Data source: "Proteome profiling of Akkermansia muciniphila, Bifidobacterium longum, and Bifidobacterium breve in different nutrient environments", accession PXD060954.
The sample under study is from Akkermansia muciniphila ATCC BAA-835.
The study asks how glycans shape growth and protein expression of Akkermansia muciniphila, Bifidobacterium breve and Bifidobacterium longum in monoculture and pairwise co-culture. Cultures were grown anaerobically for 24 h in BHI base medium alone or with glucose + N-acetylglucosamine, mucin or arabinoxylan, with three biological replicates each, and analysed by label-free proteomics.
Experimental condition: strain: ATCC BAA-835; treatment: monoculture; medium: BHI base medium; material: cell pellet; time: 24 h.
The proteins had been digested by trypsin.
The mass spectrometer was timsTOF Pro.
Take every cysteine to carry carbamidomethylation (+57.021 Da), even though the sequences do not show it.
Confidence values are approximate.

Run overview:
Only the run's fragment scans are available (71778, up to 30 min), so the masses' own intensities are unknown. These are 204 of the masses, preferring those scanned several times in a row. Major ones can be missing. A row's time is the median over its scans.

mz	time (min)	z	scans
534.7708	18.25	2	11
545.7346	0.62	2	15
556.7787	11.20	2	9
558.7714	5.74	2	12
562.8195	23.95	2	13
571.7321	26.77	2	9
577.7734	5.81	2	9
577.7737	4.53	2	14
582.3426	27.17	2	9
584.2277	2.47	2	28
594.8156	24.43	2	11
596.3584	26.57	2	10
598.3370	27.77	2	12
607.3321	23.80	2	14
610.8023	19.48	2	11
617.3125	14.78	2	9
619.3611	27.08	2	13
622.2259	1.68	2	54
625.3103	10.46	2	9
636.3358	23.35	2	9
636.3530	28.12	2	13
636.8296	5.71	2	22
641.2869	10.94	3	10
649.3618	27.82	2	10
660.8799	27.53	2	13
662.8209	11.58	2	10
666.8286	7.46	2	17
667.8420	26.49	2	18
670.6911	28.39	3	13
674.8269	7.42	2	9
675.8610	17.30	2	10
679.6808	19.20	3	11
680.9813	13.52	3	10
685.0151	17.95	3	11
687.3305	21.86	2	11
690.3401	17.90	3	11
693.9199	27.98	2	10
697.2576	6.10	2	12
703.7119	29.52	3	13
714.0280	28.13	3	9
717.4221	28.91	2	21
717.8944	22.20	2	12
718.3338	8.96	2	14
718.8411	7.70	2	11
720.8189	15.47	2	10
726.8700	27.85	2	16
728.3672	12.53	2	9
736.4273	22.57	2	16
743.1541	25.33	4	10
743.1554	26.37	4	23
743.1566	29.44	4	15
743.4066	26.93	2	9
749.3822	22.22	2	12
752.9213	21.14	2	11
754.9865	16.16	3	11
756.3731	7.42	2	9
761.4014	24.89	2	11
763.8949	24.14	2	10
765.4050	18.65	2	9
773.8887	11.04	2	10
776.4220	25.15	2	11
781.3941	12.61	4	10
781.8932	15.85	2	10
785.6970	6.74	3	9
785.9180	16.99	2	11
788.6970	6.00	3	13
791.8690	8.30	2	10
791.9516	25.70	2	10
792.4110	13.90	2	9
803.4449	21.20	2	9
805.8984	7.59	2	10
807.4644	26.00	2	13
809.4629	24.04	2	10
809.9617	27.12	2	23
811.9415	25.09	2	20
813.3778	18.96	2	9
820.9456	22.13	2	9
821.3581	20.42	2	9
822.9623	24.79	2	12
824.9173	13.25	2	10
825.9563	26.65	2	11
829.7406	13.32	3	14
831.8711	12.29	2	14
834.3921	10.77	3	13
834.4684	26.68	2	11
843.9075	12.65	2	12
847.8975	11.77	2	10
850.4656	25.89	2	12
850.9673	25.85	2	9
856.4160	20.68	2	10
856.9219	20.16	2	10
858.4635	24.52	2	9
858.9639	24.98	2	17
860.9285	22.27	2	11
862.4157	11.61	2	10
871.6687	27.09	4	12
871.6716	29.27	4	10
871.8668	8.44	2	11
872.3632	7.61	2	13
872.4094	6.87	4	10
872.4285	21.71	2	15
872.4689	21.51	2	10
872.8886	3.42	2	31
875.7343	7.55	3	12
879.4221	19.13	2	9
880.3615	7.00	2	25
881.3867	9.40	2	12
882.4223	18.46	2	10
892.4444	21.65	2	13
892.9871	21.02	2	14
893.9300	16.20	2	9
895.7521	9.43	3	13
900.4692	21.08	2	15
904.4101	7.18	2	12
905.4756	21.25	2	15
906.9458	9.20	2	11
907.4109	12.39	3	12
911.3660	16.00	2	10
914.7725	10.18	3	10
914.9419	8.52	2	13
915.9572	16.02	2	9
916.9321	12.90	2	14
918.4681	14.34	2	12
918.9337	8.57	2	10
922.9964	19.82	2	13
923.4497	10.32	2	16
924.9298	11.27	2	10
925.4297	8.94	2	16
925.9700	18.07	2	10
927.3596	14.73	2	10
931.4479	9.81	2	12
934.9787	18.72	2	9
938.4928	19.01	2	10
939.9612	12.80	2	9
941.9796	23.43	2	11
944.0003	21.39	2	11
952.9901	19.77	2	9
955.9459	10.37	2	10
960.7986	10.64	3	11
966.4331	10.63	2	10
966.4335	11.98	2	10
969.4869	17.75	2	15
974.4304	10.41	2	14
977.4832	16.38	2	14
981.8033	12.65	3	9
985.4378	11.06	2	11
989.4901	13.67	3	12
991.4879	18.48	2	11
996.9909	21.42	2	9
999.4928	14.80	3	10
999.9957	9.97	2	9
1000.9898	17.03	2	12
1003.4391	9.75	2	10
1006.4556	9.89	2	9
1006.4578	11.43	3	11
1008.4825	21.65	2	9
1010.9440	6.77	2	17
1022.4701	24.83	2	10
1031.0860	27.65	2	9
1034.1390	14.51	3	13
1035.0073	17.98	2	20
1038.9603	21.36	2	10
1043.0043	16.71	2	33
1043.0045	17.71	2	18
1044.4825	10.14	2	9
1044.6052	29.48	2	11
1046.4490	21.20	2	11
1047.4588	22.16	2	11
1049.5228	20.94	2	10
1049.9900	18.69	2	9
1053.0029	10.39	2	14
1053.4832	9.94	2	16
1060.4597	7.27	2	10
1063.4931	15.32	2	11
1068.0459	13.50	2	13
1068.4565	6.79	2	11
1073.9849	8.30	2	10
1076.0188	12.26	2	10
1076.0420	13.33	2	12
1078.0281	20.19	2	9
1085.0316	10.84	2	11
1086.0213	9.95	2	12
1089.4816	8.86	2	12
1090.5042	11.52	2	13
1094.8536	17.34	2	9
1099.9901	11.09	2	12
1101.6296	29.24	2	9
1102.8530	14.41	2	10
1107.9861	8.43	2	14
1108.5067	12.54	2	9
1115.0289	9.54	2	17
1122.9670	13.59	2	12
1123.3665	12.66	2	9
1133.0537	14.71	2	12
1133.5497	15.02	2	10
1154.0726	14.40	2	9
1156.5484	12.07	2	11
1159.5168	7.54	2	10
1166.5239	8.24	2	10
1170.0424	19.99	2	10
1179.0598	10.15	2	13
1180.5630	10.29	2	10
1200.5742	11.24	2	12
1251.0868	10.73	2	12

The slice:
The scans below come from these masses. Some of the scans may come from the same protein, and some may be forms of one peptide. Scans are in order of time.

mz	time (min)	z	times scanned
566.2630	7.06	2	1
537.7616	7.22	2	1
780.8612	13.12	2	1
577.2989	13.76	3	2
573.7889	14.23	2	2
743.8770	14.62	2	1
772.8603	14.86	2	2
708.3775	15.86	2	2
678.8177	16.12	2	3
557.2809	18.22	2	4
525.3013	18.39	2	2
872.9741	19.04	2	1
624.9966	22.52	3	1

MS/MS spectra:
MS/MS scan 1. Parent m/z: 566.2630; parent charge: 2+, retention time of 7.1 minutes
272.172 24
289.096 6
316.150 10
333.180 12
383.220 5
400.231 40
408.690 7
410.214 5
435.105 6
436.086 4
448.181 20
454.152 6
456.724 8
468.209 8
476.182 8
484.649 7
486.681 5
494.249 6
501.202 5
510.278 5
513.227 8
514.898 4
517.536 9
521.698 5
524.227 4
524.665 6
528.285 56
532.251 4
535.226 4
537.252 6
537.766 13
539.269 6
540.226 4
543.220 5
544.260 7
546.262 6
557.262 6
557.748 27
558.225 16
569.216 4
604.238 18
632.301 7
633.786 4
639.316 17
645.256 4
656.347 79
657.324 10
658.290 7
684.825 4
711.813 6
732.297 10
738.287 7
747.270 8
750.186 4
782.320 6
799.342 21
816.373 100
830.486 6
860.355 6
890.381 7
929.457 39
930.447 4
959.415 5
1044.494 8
Candidate: SDICQQQPR
Chance of being right: 0.99
From: Squalene/phytoene synthase (Amuc_1464, B2UL13)
Fragment assignments: y6+ = 816.373, y5+ = 656.347, y4+ = 528.285, y3+ = 400.231, y7+ = 929.457, p-NH3++ = 557.748, y2+ = 272.172, y6-NH3+ = 799.342, b5+ = 604.238, y5-NH3+ = 639.316, b6+ = 732.297, b3+ = 316.150, y7-NH3++ = 456.724, y8+ = 1044.494, b4+ = 476.182, y6++ = 408.690, p-H2O++ = 557.262, int CQ = 289.096, b7+ = 860.355, y4-H2O+ = 510.278

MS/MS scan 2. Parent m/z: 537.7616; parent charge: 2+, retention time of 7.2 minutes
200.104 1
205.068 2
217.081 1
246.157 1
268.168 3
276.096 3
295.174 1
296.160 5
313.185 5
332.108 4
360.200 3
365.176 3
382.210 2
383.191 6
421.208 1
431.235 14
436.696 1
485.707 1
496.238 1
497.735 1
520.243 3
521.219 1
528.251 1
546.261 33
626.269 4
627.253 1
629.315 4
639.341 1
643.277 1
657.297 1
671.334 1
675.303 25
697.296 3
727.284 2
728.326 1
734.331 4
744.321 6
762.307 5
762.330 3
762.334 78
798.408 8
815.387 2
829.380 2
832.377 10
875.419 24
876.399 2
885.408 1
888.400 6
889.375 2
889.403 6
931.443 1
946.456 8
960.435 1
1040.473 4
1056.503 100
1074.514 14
Candidate: QAISEDANAR
Chance of being right: 0.99
From: Uncharacterized protein (Amuc_0299, B2UMT5)
Fragment assignments: y7+ = 762.334, y5+ = 546.261, y6+ = 675.303, y8+ = 875.419, p+ = 1074.514, y4+ = 431.235, y9+ = 946.456, y7-H2O+ = 744.321, b4-NH3+ = 383.191, b3-NH3+ = 296.160, b3+ = 313.185, int SED = 332.108, y3+ = 360.200, b4-H2O+ = 382.210, y2+ = 246.157, b3-H2O+ = 295.174, y5-H2O+ = 528.251, y6-H2O+ = 657.297, b2+ = 200.104, int SE = 217.081

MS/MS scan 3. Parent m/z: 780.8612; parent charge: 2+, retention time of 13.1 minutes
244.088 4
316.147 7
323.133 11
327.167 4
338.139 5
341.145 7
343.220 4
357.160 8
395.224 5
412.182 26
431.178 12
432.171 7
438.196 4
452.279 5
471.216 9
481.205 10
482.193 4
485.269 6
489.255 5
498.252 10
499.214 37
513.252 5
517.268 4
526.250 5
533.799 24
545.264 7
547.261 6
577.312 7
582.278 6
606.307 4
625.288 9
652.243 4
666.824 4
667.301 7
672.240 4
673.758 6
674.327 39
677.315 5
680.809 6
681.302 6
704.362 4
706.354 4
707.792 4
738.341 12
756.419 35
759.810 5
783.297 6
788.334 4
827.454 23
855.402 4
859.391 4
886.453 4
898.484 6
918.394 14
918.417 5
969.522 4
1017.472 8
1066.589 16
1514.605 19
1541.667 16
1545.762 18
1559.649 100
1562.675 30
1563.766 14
Candidate: TVDDIVDEPGM(+15.99)TPR
Chance of being right: 0.90
From: Squalene/phytoene synthase (Amuc_1464, B2UL13)
Fragment assignments: y6+ = 674.327, y8+ = 918.394, b4+ = 431.178, y9+ = 1017.472, b3+ = 316.147, y12++ = 680.809, b5-H2O+ = 526.250

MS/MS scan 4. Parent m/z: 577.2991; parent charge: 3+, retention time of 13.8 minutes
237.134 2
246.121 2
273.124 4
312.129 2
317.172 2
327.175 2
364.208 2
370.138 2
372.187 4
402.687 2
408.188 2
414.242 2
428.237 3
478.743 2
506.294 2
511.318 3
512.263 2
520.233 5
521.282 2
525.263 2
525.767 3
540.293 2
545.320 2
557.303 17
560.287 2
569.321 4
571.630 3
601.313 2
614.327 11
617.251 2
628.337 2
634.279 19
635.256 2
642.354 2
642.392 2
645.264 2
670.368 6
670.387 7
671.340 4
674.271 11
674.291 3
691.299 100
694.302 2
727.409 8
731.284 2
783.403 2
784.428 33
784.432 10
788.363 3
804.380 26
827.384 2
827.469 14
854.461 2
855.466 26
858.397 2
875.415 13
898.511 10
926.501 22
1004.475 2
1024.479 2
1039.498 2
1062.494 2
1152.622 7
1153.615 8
Candidate: SRLEALGGAALGNSEER
Chance of being right: 0.99
From: Uncharacterized protein (Amuc_0299, B2UMT5)
Fragment assignments: y6+ = 691.299, y7+ = 804.380, b9+ = 855.466, b10+ = 926.501, y5+ = 634.279, b5+ = 557.303, a9+ = 827.469, y8+ = 875.415, y6-NH3+ = 674.271, a10+ = 898.511, b8+ = 784.432, b7+ = 727.409, b6+ = 670.387, y4+ = 520.233, int LGNS = 372.187, b9++ = 428.237, p-NH3+++ = 571.630, b7++ = 364.208, a6+ = 642.392, y8-NH3+ = 858.397, y5-NH3+ = 617.251, b12-NH3++ = 540.293

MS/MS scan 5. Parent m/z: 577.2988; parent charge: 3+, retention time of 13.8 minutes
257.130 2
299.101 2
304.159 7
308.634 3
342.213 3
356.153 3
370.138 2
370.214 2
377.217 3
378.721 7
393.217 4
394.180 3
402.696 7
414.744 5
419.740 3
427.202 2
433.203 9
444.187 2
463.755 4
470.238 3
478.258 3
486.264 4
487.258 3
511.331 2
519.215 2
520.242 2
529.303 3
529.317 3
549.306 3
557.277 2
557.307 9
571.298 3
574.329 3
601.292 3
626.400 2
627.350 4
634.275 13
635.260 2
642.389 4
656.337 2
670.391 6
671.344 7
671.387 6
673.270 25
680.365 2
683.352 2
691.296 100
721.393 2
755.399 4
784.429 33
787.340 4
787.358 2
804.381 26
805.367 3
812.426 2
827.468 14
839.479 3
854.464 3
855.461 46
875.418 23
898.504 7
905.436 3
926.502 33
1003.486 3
The same precursor as scan 4 and at about the same time. Recurring here: scan 4's b8+, b9+, b10+, y4+, y5+, y6+, y7+ and y8+.
Candidate: SRLEALGGAALGNSEER
Chance of being right: 0.99
From: Uncharacterized protein (Amuc_0299, B2UMT5)
Fragment assignments: y6+ = 691.296, b9+ = 855.461, b10+ = 926.502, b8+ = 784.429, y7+ = 804.381, y8+ = 875.418, a9+ = 827.468, y5+ = 634.275, y3+ = 433.203, b5+ = 557.307, a10+ = 898.504, y7++ = 402.696, y2+ = 304.159, b6+ = 670.391, a6+ = 642.389, b10++ = 463.755, b4+ = 486.264, y10+ = 1003.486, p-H2O+++ = 571.298, y7-NH3++ = 394.180, y5-H2O++ = 308.634, y7-NH3+ = 787.358, y4+ = 520.242

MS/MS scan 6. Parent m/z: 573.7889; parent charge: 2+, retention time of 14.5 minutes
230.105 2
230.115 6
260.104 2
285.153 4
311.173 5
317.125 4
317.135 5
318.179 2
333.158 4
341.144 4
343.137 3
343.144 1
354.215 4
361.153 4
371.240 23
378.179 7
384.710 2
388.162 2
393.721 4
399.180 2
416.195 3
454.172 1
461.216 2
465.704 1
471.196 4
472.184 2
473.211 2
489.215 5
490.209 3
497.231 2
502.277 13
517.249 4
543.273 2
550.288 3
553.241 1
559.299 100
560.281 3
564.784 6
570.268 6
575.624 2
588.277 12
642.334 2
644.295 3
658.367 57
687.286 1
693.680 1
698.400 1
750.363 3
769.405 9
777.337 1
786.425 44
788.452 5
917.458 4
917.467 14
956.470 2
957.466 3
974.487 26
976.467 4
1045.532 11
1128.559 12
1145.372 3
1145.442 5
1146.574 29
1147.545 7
Candidate: TAGMQVGMPVR
Chance of being right: 0.99
From: Uncharacterized protein (Amuc_0299, B2UMT5)
Fragment assignments: y5+ = 559.299, y6+ = 658.367, y7+ = 786.425, p+ = 1146.574, y9+ = 974.487, y3+ = 371.240, y8+ = 917.467, y4+ = 502.277, b6+ = 588.277, y10+ = 1045.532, y7-NH3+ = 769.405, b3+ = 230.115, b6-H2O+ = 570.268, p-H2O++ = 564.784, b5+ = 489.215, y7++ = 393.721, b4+ = 361.153, b5-H2O+ = 471.196, int GMQ = 317.125, a4+ = 333.158, int QVG = 285.153, y3-NH3+ = 354.215, a6+ = 560.281, y9-NH3+ = 957.466, int GMQV = 416.195, a5+ = 461.216, int AGMQ = 388.162, int MQ = 260.104, b5-NH3+ = 472.184, b4-H2O+ = 343.144

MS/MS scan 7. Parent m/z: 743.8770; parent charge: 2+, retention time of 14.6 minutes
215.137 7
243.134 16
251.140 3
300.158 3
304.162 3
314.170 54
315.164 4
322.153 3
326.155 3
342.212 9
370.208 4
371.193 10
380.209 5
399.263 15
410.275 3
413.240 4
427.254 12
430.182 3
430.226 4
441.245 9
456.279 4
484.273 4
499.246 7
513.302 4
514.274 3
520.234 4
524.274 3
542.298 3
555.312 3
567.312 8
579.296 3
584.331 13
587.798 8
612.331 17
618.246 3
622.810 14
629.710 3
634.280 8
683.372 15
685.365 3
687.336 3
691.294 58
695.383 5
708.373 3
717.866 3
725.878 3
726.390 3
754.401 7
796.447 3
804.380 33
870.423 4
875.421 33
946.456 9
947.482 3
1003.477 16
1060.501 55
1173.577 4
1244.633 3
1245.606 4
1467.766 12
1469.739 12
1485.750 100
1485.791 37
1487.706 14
Relative to scan 5, this peptide measures about 243.14 Da lighter. Shared peaks include that scan's y2+, y4+, y5+, y6+, y7+, y8+ and y10+. Moved by the same mass: that scan's b4+ to 243.134 (b2+ here), b5+ to 314.170 (b3+ here), b6+ to 427.254 (b4+ here), b9+ to 612.331 (b7+ here), b10+ to 683.372 (b8+ here).
Candidate: LEALGGAALGNSEER
Chance of being right: 0.99
From: Uncharacterized protein (Amuc_0299, B2UMT5)
Fragment assignments: y6+ = 691.294, y11+ = 1060.501, b3+ = 314.170, y8+ = 875.421, y7+ = 804.380, b7+ = 612.331, y10+ = 1003.477, b2+ = 243.134, b8+ = 683.372, y13++ = 622.810, b4+ = 427.254, int EALG = 371.193, y9+ = 946.456, y5+ = 634.280, a2+ = 215.137, y4+ = 520.234, a5+ = 456.279, b5+ = 484.273, y12+ = 1173.577, y2+ = 304.162, b9+ = 796.447, y13+ = 1244.633, y14++ = 687.336

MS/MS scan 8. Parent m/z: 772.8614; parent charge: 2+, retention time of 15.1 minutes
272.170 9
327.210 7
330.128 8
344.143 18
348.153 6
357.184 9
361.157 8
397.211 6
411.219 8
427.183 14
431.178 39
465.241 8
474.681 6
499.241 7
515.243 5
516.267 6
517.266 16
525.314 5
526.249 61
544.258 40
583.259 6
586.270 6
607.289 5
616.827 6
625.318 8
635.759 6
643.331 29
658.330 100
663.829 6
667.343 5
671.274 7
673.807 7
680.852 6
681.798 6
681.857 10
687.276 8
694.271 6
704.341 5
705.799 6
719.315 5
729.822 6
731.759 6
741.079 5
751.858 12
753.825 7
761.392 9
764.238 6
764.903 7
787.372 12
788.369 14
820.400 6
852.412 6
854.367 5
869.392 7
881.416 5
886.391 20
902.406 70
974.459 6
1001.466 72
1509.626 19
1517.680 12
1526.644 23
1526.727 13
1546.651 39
Compared with scan 3, the neutral mass is about 16.00 Da lighter. Recurring here: scan 3's b4+. Moved by the same mass: that scan's y6+ to 658.330, y8+ to 902.406, y9+ to 1001.466.
Candidate: TVDDIVDEPGMTPR
Chance of being right: 0.90
From: Squalene/phytoene synthase (Amuc_1464, B2UL13)
Fragment assignments: y6+ = 658.330, y9+ = 1001.466, y8+ = 902.406, b5-H2O+ = 526.249, b5+ = 544.258, b4+ = 431.178, b6+ = 643.331, int DDI = 344.143, y7+ = 787.372, y2+ = 272.170, int VDD = 330.128, b6-H2O+ = 625.318, b8-H2O+ = 869.392, a5+ = 516.267

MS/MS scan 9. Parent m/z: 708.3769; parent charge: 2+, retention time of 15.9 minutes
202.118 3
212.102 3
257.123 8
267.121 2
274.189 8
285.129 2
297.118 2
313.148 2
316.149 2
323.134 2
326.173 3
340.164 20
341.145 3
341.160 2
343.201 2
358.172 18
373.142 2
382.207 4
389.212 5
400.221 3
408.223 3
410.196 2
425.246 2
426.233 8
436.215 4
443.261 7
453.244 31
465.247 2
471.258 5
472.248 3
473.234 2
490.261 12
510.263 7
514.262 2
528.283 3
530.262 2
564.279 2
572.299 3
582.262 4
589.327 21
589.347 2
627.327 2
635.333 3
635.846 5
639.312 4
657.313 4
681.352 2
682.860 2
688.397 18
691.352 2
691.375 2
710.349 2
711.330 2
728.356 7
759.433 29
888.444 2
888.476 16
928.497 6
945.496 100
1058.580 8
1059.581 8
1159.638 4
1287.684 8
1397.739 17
Candidate: GAQTIGEAVVTDVR
Chance of being right: 0.99
From: Uncharacterized protein (Amuc_0299, B2UMT5)
Fragment assignments: y9+ = 945.496, b5-H2O+ = 453.244, y7+ = 759.433, y5+ = 589.327, b4-H2O+ = 340.164, b4+ = 358.172, y6+ = 688.397, y8+ = 888.476, y4+ = 490.261, y10+ iso1 = 1059.581, b3+ = 257.123, y10+ = 1058.580, y2+ = 274.189, y12+ = 1287.684, a5+ = 443.261, b8+ = 728.356, b6-H2O+ = 510.263, b5+ = 471.258, y3+ = 389.212, b7+ = 657.313, b7-H2O+ = 639.312, y11+ = 1159.638, y12-H2O++ = 635.333, b6+ = 528.283, int QTIG = 400.221, y5-NH3+ = 572.299, b4-NH3+ = 341.145, y4-H2O+ = 472.248, b8-H2O+ = 710.349, int VTD = 316.149, b8-NH3+ = 711.330, y4-NH3+ = 473.234

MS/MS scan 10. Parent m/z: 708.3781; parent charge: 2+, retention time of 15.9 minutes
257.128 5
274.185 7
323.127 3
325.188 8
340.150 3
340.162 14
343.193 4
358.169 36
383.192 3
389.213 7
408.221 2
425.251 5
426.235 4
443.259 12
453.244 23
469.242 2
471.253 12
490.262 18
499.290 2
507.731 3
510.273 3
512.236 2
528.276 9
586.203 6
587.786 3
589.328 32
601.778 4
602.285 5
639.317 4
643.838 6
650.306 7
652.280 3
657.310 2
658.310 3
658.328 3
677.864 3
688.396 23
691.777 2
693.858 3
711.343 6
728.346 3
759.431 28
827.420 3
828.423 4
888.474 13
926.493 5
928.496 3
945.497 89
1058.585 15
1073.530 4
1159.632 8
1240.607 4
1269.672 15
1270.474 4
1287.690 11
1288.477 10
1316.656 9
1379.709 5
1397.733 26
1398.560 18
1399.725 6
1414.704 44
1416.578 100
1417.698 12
Same precursor as scan 9 and at about the same time. Shared peaks include scan 9's y5+, y6+, y7+, y8+, y9+, y10+, y11+ and y12+.
Candidate: GAQTIGEAVVTDVR
Chance of being right: 0.99
From: Uncharacterized protein (Amuc_0299, B2UMT5)
Fragment assignments: y9+ = 945.497, b4+ = 358.169, y5+ = 589.328, y7+ = 759.431, b5-H2O+ = 453.244, y6+ = 688.396, y4+ = 490.262, y12-H2O+ = 1269.672, y10+ = 1058.585, b4-H2O+ = 340.162, y8+ = 888.474, a5+ = 443.259, b5+ = 471.253, y12+ = 1287.690, b6+ = 528.276, int QTI-H2O = 325.188, y11+ = 1159.632, y2+ = 274.185, y3+ = 389.213, b10+ = 926.493, b3+ = 257.128, int QTI = 343.193, b7-H2O+ = 639.317, b6-H2O+ = 510.273, b8+ = 728.346, b9+ = 827.420, b7+ = 657.310

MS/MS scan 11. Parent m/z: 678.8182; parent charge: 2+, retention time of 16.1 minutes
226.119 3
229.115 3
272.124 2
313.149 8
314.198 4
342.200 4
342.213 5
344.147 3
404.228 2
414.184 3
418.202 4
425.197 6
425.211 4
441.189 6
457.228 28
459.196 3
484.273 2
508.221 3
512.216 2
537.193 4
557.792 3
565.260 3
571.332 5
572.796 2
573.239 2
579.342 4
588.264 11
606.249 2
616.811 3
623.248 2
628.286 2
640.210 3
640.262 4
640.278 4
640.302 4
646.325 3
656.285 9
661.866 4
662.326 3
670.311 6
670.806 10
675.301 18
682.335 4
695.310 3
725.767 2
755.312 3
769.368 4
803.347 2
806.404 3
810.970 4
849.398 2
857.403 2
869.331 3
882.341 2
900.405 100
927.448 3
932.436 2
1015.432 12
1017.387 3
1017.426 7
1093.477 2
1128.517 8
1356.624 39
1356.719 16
Candidate: LDIDPQSYYDK
Chance of being right: 0.99
From: Squalene/phytoene synthase (Amuc_1464, B2UL13)
Fragment assignments: y7+ = 900.405, p+ = 1356.624, b4+ = 457.228, y5+ = 675.301, y8+ = 1015.432, y4+ = 588.264, y9+ = 1128.517, int PQS = 313.149, p-NH3++ = 670.311, y3+ = 425.197, b3+ = 342.200, b7+ = 769.368, b6+ = 682.335, b2+ = 229.115, y8++ = 508.221, int PQ = 226.119, b8+ = 932.436, y6+ = 803.347

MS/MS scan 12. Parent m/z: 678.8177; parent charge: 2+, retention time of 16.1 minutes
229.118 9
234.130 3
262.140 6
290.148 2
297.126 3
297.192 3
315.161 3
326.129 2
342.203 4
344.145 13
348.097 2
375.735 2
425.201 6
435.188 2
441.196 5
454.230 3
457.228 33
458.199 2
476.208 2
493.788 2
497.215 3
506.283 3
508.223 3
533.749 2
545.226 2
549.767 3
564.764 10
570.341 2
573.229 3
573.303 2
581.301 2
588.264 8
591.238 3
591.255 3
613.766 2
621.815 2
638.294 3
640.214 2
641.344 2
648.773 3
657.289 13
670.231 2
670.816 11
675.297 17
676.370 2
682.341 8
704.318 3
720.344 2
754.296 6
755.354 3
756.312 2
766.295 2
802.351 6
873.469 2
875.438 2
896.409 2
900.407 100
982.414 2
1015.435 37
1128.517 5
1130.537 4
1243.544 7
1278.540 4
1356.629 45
Same precursor as scan 11 and at about the same time. The peaks in common include scan 11's b6+, y3+, y4+, y5+, y7+, y8+, y8++ and y9+.
Candidate: LDIDPQSYYDK
Chance of being right: 0.99
From: Squalene/phytoene synthase (Amuc_1464, B2UL13)
Fragment assignments: y7+ = 900.407, p+ = 1356.629, y8+ = 1015.435, b4+ = 457.228, y5+ = 675.297, y5-H2O+ = 657.289, int DID = 344.145, y9++ = 564.764, b2+ = 229.118, y4+ = 588.264, b6+ = 682.341, y10+ = 1243.544, y3+ = 425.201, y2+ = 262.140, int DIDP = 441.196, y9+ = 1128.517, b3+ = 342.203, int IDPQ = 454.230, y8++ = 508.223, y10-NH3++ = 613.766

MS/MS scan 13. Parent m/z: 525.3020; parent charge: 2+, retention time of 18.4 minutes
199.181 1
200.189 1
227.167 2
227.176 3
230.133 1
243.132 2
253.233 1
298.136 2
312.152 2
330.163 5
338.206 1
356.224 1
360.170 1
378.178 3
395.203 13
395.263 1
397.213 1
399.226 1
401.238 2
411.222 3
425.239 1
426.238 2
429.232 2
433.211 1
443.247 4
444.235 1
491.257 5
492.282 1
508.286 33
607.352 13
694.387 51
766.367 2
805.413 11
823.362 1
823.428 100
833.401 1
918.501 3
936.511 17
Candidate: LLESVLGYR
Chance of being right: 0.99
From: Uncharacterized protein (Amuc_0299, B2UMT5)
Fragment assignments: y7+ = 823.428, y6+ = 694.387, y4+ = 508.286, y8+ = 936.511, y3+ = 395.203, y5+ = 607.352, y7-H2O+ = 805.413, int LES = 330.163, y4-NH3+ = 491.257, b4+ = 443.247, y3-NH3+ = 378.178, b2+ = 227.176, y8-H2O+ = 918.501, int LE = 243.132, int LESV = 429.232, int LES-H2O = 312.152, a2+ = 199.181, b4-H2O+ = 425.239, b3-H2O+ = 338.206

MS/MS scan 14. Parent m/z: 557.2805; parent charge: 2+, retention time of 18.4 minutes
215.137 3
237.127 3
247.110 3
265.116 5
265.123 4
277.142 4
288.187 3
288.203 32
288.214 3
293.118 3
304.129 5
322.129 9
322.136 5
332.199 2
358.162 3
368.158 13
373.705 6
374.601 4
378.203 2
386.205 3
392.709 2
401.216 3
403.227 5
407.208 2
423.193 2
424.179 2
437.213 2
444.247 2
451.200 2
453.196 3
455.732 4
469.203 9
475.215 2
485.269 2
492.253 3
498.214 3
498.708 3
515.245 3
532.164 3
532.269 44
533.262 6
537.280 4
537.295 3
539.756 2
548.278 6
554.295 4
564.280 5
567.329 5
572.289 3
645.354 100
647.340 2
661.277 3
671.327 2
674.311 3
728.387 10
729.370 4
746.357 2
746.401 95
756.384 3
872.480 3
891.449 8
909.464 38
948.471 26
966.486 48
Candidate: FGYTLEDLR
Chance of being right: 0.99
From: Squalene/phytoene synthase (Amuc_1464, B2UL13)
Fragment assignments: y5+ = 645.354, y6+ = 746.401, y8+ = 966.486, y4+ = 532.269, y7+ = 909.464, y2+ = 288.203, y8-H2O+ = 948.471, b3+ = 368.158, y6-H2O+ = 728.387, b4+ = 469.203, y7-H2O+ = 891.449, y6++ = 373.705, p-H2O++ = 548.278, y3+ = 403.227, int GYT = 322.136, int GYT-H2O = 304.129, b5-H2O+ = 564.280, int YT = 265.116, y6-NH3+ = 729.370, y3-NH3+ = 386.205, y4-NH3+ = 515.245, int TL = 215.137, int LED = 358.162, int YTL = 378.203, b4-H2O+ = 451.200

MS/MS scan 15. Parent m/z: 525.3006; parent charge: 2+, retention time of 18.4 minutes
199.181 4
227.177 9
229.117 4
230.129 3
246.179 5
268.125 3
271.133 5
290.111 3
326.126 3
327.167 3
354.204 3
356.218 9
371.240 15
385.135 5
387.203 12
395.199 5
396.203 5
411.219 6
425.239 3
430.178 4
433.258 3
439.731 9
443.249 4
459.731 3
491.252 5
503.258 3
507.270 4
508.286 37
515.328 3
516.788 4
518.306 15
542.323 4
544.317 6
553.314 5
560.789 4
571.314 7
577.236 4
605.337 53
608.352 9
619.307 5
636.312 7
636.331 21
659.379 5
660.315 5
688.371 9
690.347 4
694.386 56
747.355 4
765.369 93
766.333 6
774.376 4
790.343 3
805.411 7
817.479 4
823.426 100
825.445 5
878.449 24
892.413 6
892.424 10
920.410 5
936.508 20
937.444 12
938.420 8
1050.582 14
Same precursor as scan 13 and at about the same time. Recurring here: scan 13's b2+, b4+, y3+, y4+, y6+, y7+ and y8+.
Candidate: LLESVLGYR
Chance of being right: 0.99
From: Uncharacterized protein (Amuc_0299, B2UMT5)
Fragment assignments: y7+ = 823.426, y6+ = 694.386, y4+ = 508.286, y8+ = 936.508, b2+ = 227.177, b3+ = 356.218, y7-H2O+ = 805.411, y4-NH3+ = 491.252, y3+ = 395.199, a2+ = 199.181, b4+ = 443.249, p-NH3++ = 516.788, b5+ = 542.323, b4-H2O+ = 425.239
Probably mixed in: GLICSFPVR, charge 2, m/z 524.78; its peaks: y3+ = 371.240, y4+ = 518.306, y5+ = 605.337, y6+ = 765.369, y7+ = 878.449

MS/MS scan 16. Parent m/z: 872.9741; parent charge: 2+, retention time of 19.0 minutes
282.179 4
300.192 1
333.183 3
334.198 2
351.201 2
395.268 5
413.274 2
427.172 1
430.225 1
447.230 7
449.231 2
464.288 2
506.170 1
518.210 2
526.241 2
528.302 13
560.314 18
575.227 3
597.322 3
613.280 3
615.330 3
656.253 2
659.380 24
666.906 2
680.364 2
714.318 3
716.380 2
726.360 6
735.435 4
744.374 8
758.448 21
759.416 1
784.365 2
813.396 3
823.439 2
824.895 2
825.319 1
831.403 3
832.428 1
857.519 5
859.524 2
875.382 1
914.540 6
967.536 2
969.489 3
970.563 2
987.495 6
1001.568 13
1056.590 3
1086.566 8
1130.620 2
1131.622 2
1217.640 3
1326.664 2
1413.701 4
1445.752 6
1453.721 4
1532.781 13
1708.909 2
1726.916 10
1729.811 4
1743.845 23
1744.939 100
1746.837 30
Candidate: VLSIDSESGVVVLNTGR
Chance of being right: 0.99
From: Uncharacterized protein (Amuc_0299, B2UMT5)
Fragment assignments: p+ = 1744.939, y6+ = 659.380, y7+ = 758.448, y5+ = 560.314, b5+ = 528.302, y10+ = 1001.568, y15+ = 1532.781, b7+ = 744.374, b11+ = 1086.566, y4+ = 447.230, y9+ = 914.540, b10+ = 987.495, b7-H2O+ = 726.360, y14+ = 1445.752, b4-H2O+ = 395.268, y8+ = 857.519, b3-H2O+ = 282.179, b6-H2O+ = 597.322, b8-H2O+ = 813.396, b8+ = 831.403, y3+ = 333.183, y12+ = 1217.640, b10-H2O+ = 969.489, b6+ = 615.330, y11+ iso1 = 1131.622, y11+ = 1130.620, b4+ = 413.274, y16++ = 823.439, a7+ = 716.380, b3+ = 300.192

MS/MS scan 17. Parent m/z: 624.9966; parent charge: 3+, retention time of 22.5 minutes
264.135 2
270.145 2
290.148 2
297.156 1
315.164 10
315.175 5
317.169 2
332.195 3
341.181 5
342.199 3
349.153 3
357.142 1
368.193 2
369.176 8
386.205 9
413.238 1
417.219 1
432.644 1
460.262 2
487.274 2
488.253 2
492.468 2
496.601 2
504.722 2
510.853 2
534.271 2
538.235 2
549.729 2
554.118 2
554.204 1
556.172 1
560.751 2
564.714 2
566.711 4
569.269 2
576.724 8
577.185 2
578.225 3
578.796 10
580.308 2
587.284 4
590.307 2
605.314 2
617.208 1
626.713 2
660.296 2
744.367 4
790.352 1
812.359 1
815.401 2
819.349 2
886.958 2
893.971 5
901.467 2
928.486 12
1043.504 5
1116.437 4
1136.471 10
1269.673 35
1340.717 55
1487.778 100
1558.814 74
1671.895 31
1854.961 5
Candidate: SNLAFALIDLPEEERR
Chance of being right: 0.99
From: Squalene/phytoene synthase (Amuc_1464, B2UL13)
Fragment assignments: y12+ = 1487.778, y13+ = 1558.814, y11+ = 1340.717, y10+ = 1269.673, y14+ = 1671.895, y7+ = 928.486, b3+ = 315.164, y9++ = 578.796, b4+ = 386.205, b4-NH3+ = 369.176, y8+ = 1043.504, b6-NH3+ = 587.284, int LAF = 332.195, int LID = 342.199, y3+ = 460.262, y6+ = 815.401, b4-H2O+ = 368.193, int AFA = 290.148, b3-H2O+ = 297.156, int ALID = 413.238

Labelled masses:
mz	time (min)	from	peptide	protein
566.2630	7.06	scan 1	SDICQQQPR	Squalene/phytoene synthase (B2UL13)
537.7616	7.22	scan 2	QAISEDANAR	Uncharacterized protein (B2UMT5)
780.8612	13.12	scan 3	TVDDIVDEPGM(+15.99)TPR	Squalene/phytoene synthase (B2UL13)
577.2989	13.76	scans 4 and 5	SRLEALGGAALGNSEER	Uncharacterized protein (B2UMT5)
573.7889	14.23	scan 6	TAGMQVGMPVR	Uncharacterized protein (B2UMT5)
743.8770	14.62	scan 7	LEALGGAALGNSEER	Uncharacterized protein (B2UMT5)
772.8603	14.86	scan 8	TVDDIVDEPGMTPR	Squalene/phytoene synthase (B2UL13)
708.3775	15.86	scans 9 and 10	GAQTIGEAVVTDVR	Uncharacterized protein (B2UMT5)
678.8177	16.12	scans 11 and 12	LDIDPQSYYDK	Squalene/phytoene synthase (B2UL13)
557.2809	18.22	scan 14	FGYTLEDLR	Squalene/phytoene synthase (B2UL13)
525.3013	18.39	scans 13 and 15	LLESVLGYR	Uncharacterized protein (B2UMT5)
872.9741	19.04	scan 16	VLSIDSESGVVVLNTGR	Uncharacterized protein (B2UMT5)
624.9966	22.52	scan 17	SNLAFALIDLPEEERR	Squalene/phytoene synthase (B2UL13)

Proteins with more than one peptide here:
- Scans 1, 3, 8, 11, 12, 14 and 17: 5 peptides of Squalene/phytoene synthase (Amuc_1464, B2UL13). These scans cover residues 13-28, 39-52, 103-111, 181-189 and 275-285 of its 311 residues.
- Scans 2, 4, 5, 6, 7, 9, 10, 13, 15 and 16: 7 peptides of Uncharacterized protein (Amuc_0299, B2UMT5). These scans cover residues 69-85, 120-129, 138-146, 162-189 and 193-206 of its 236 residues.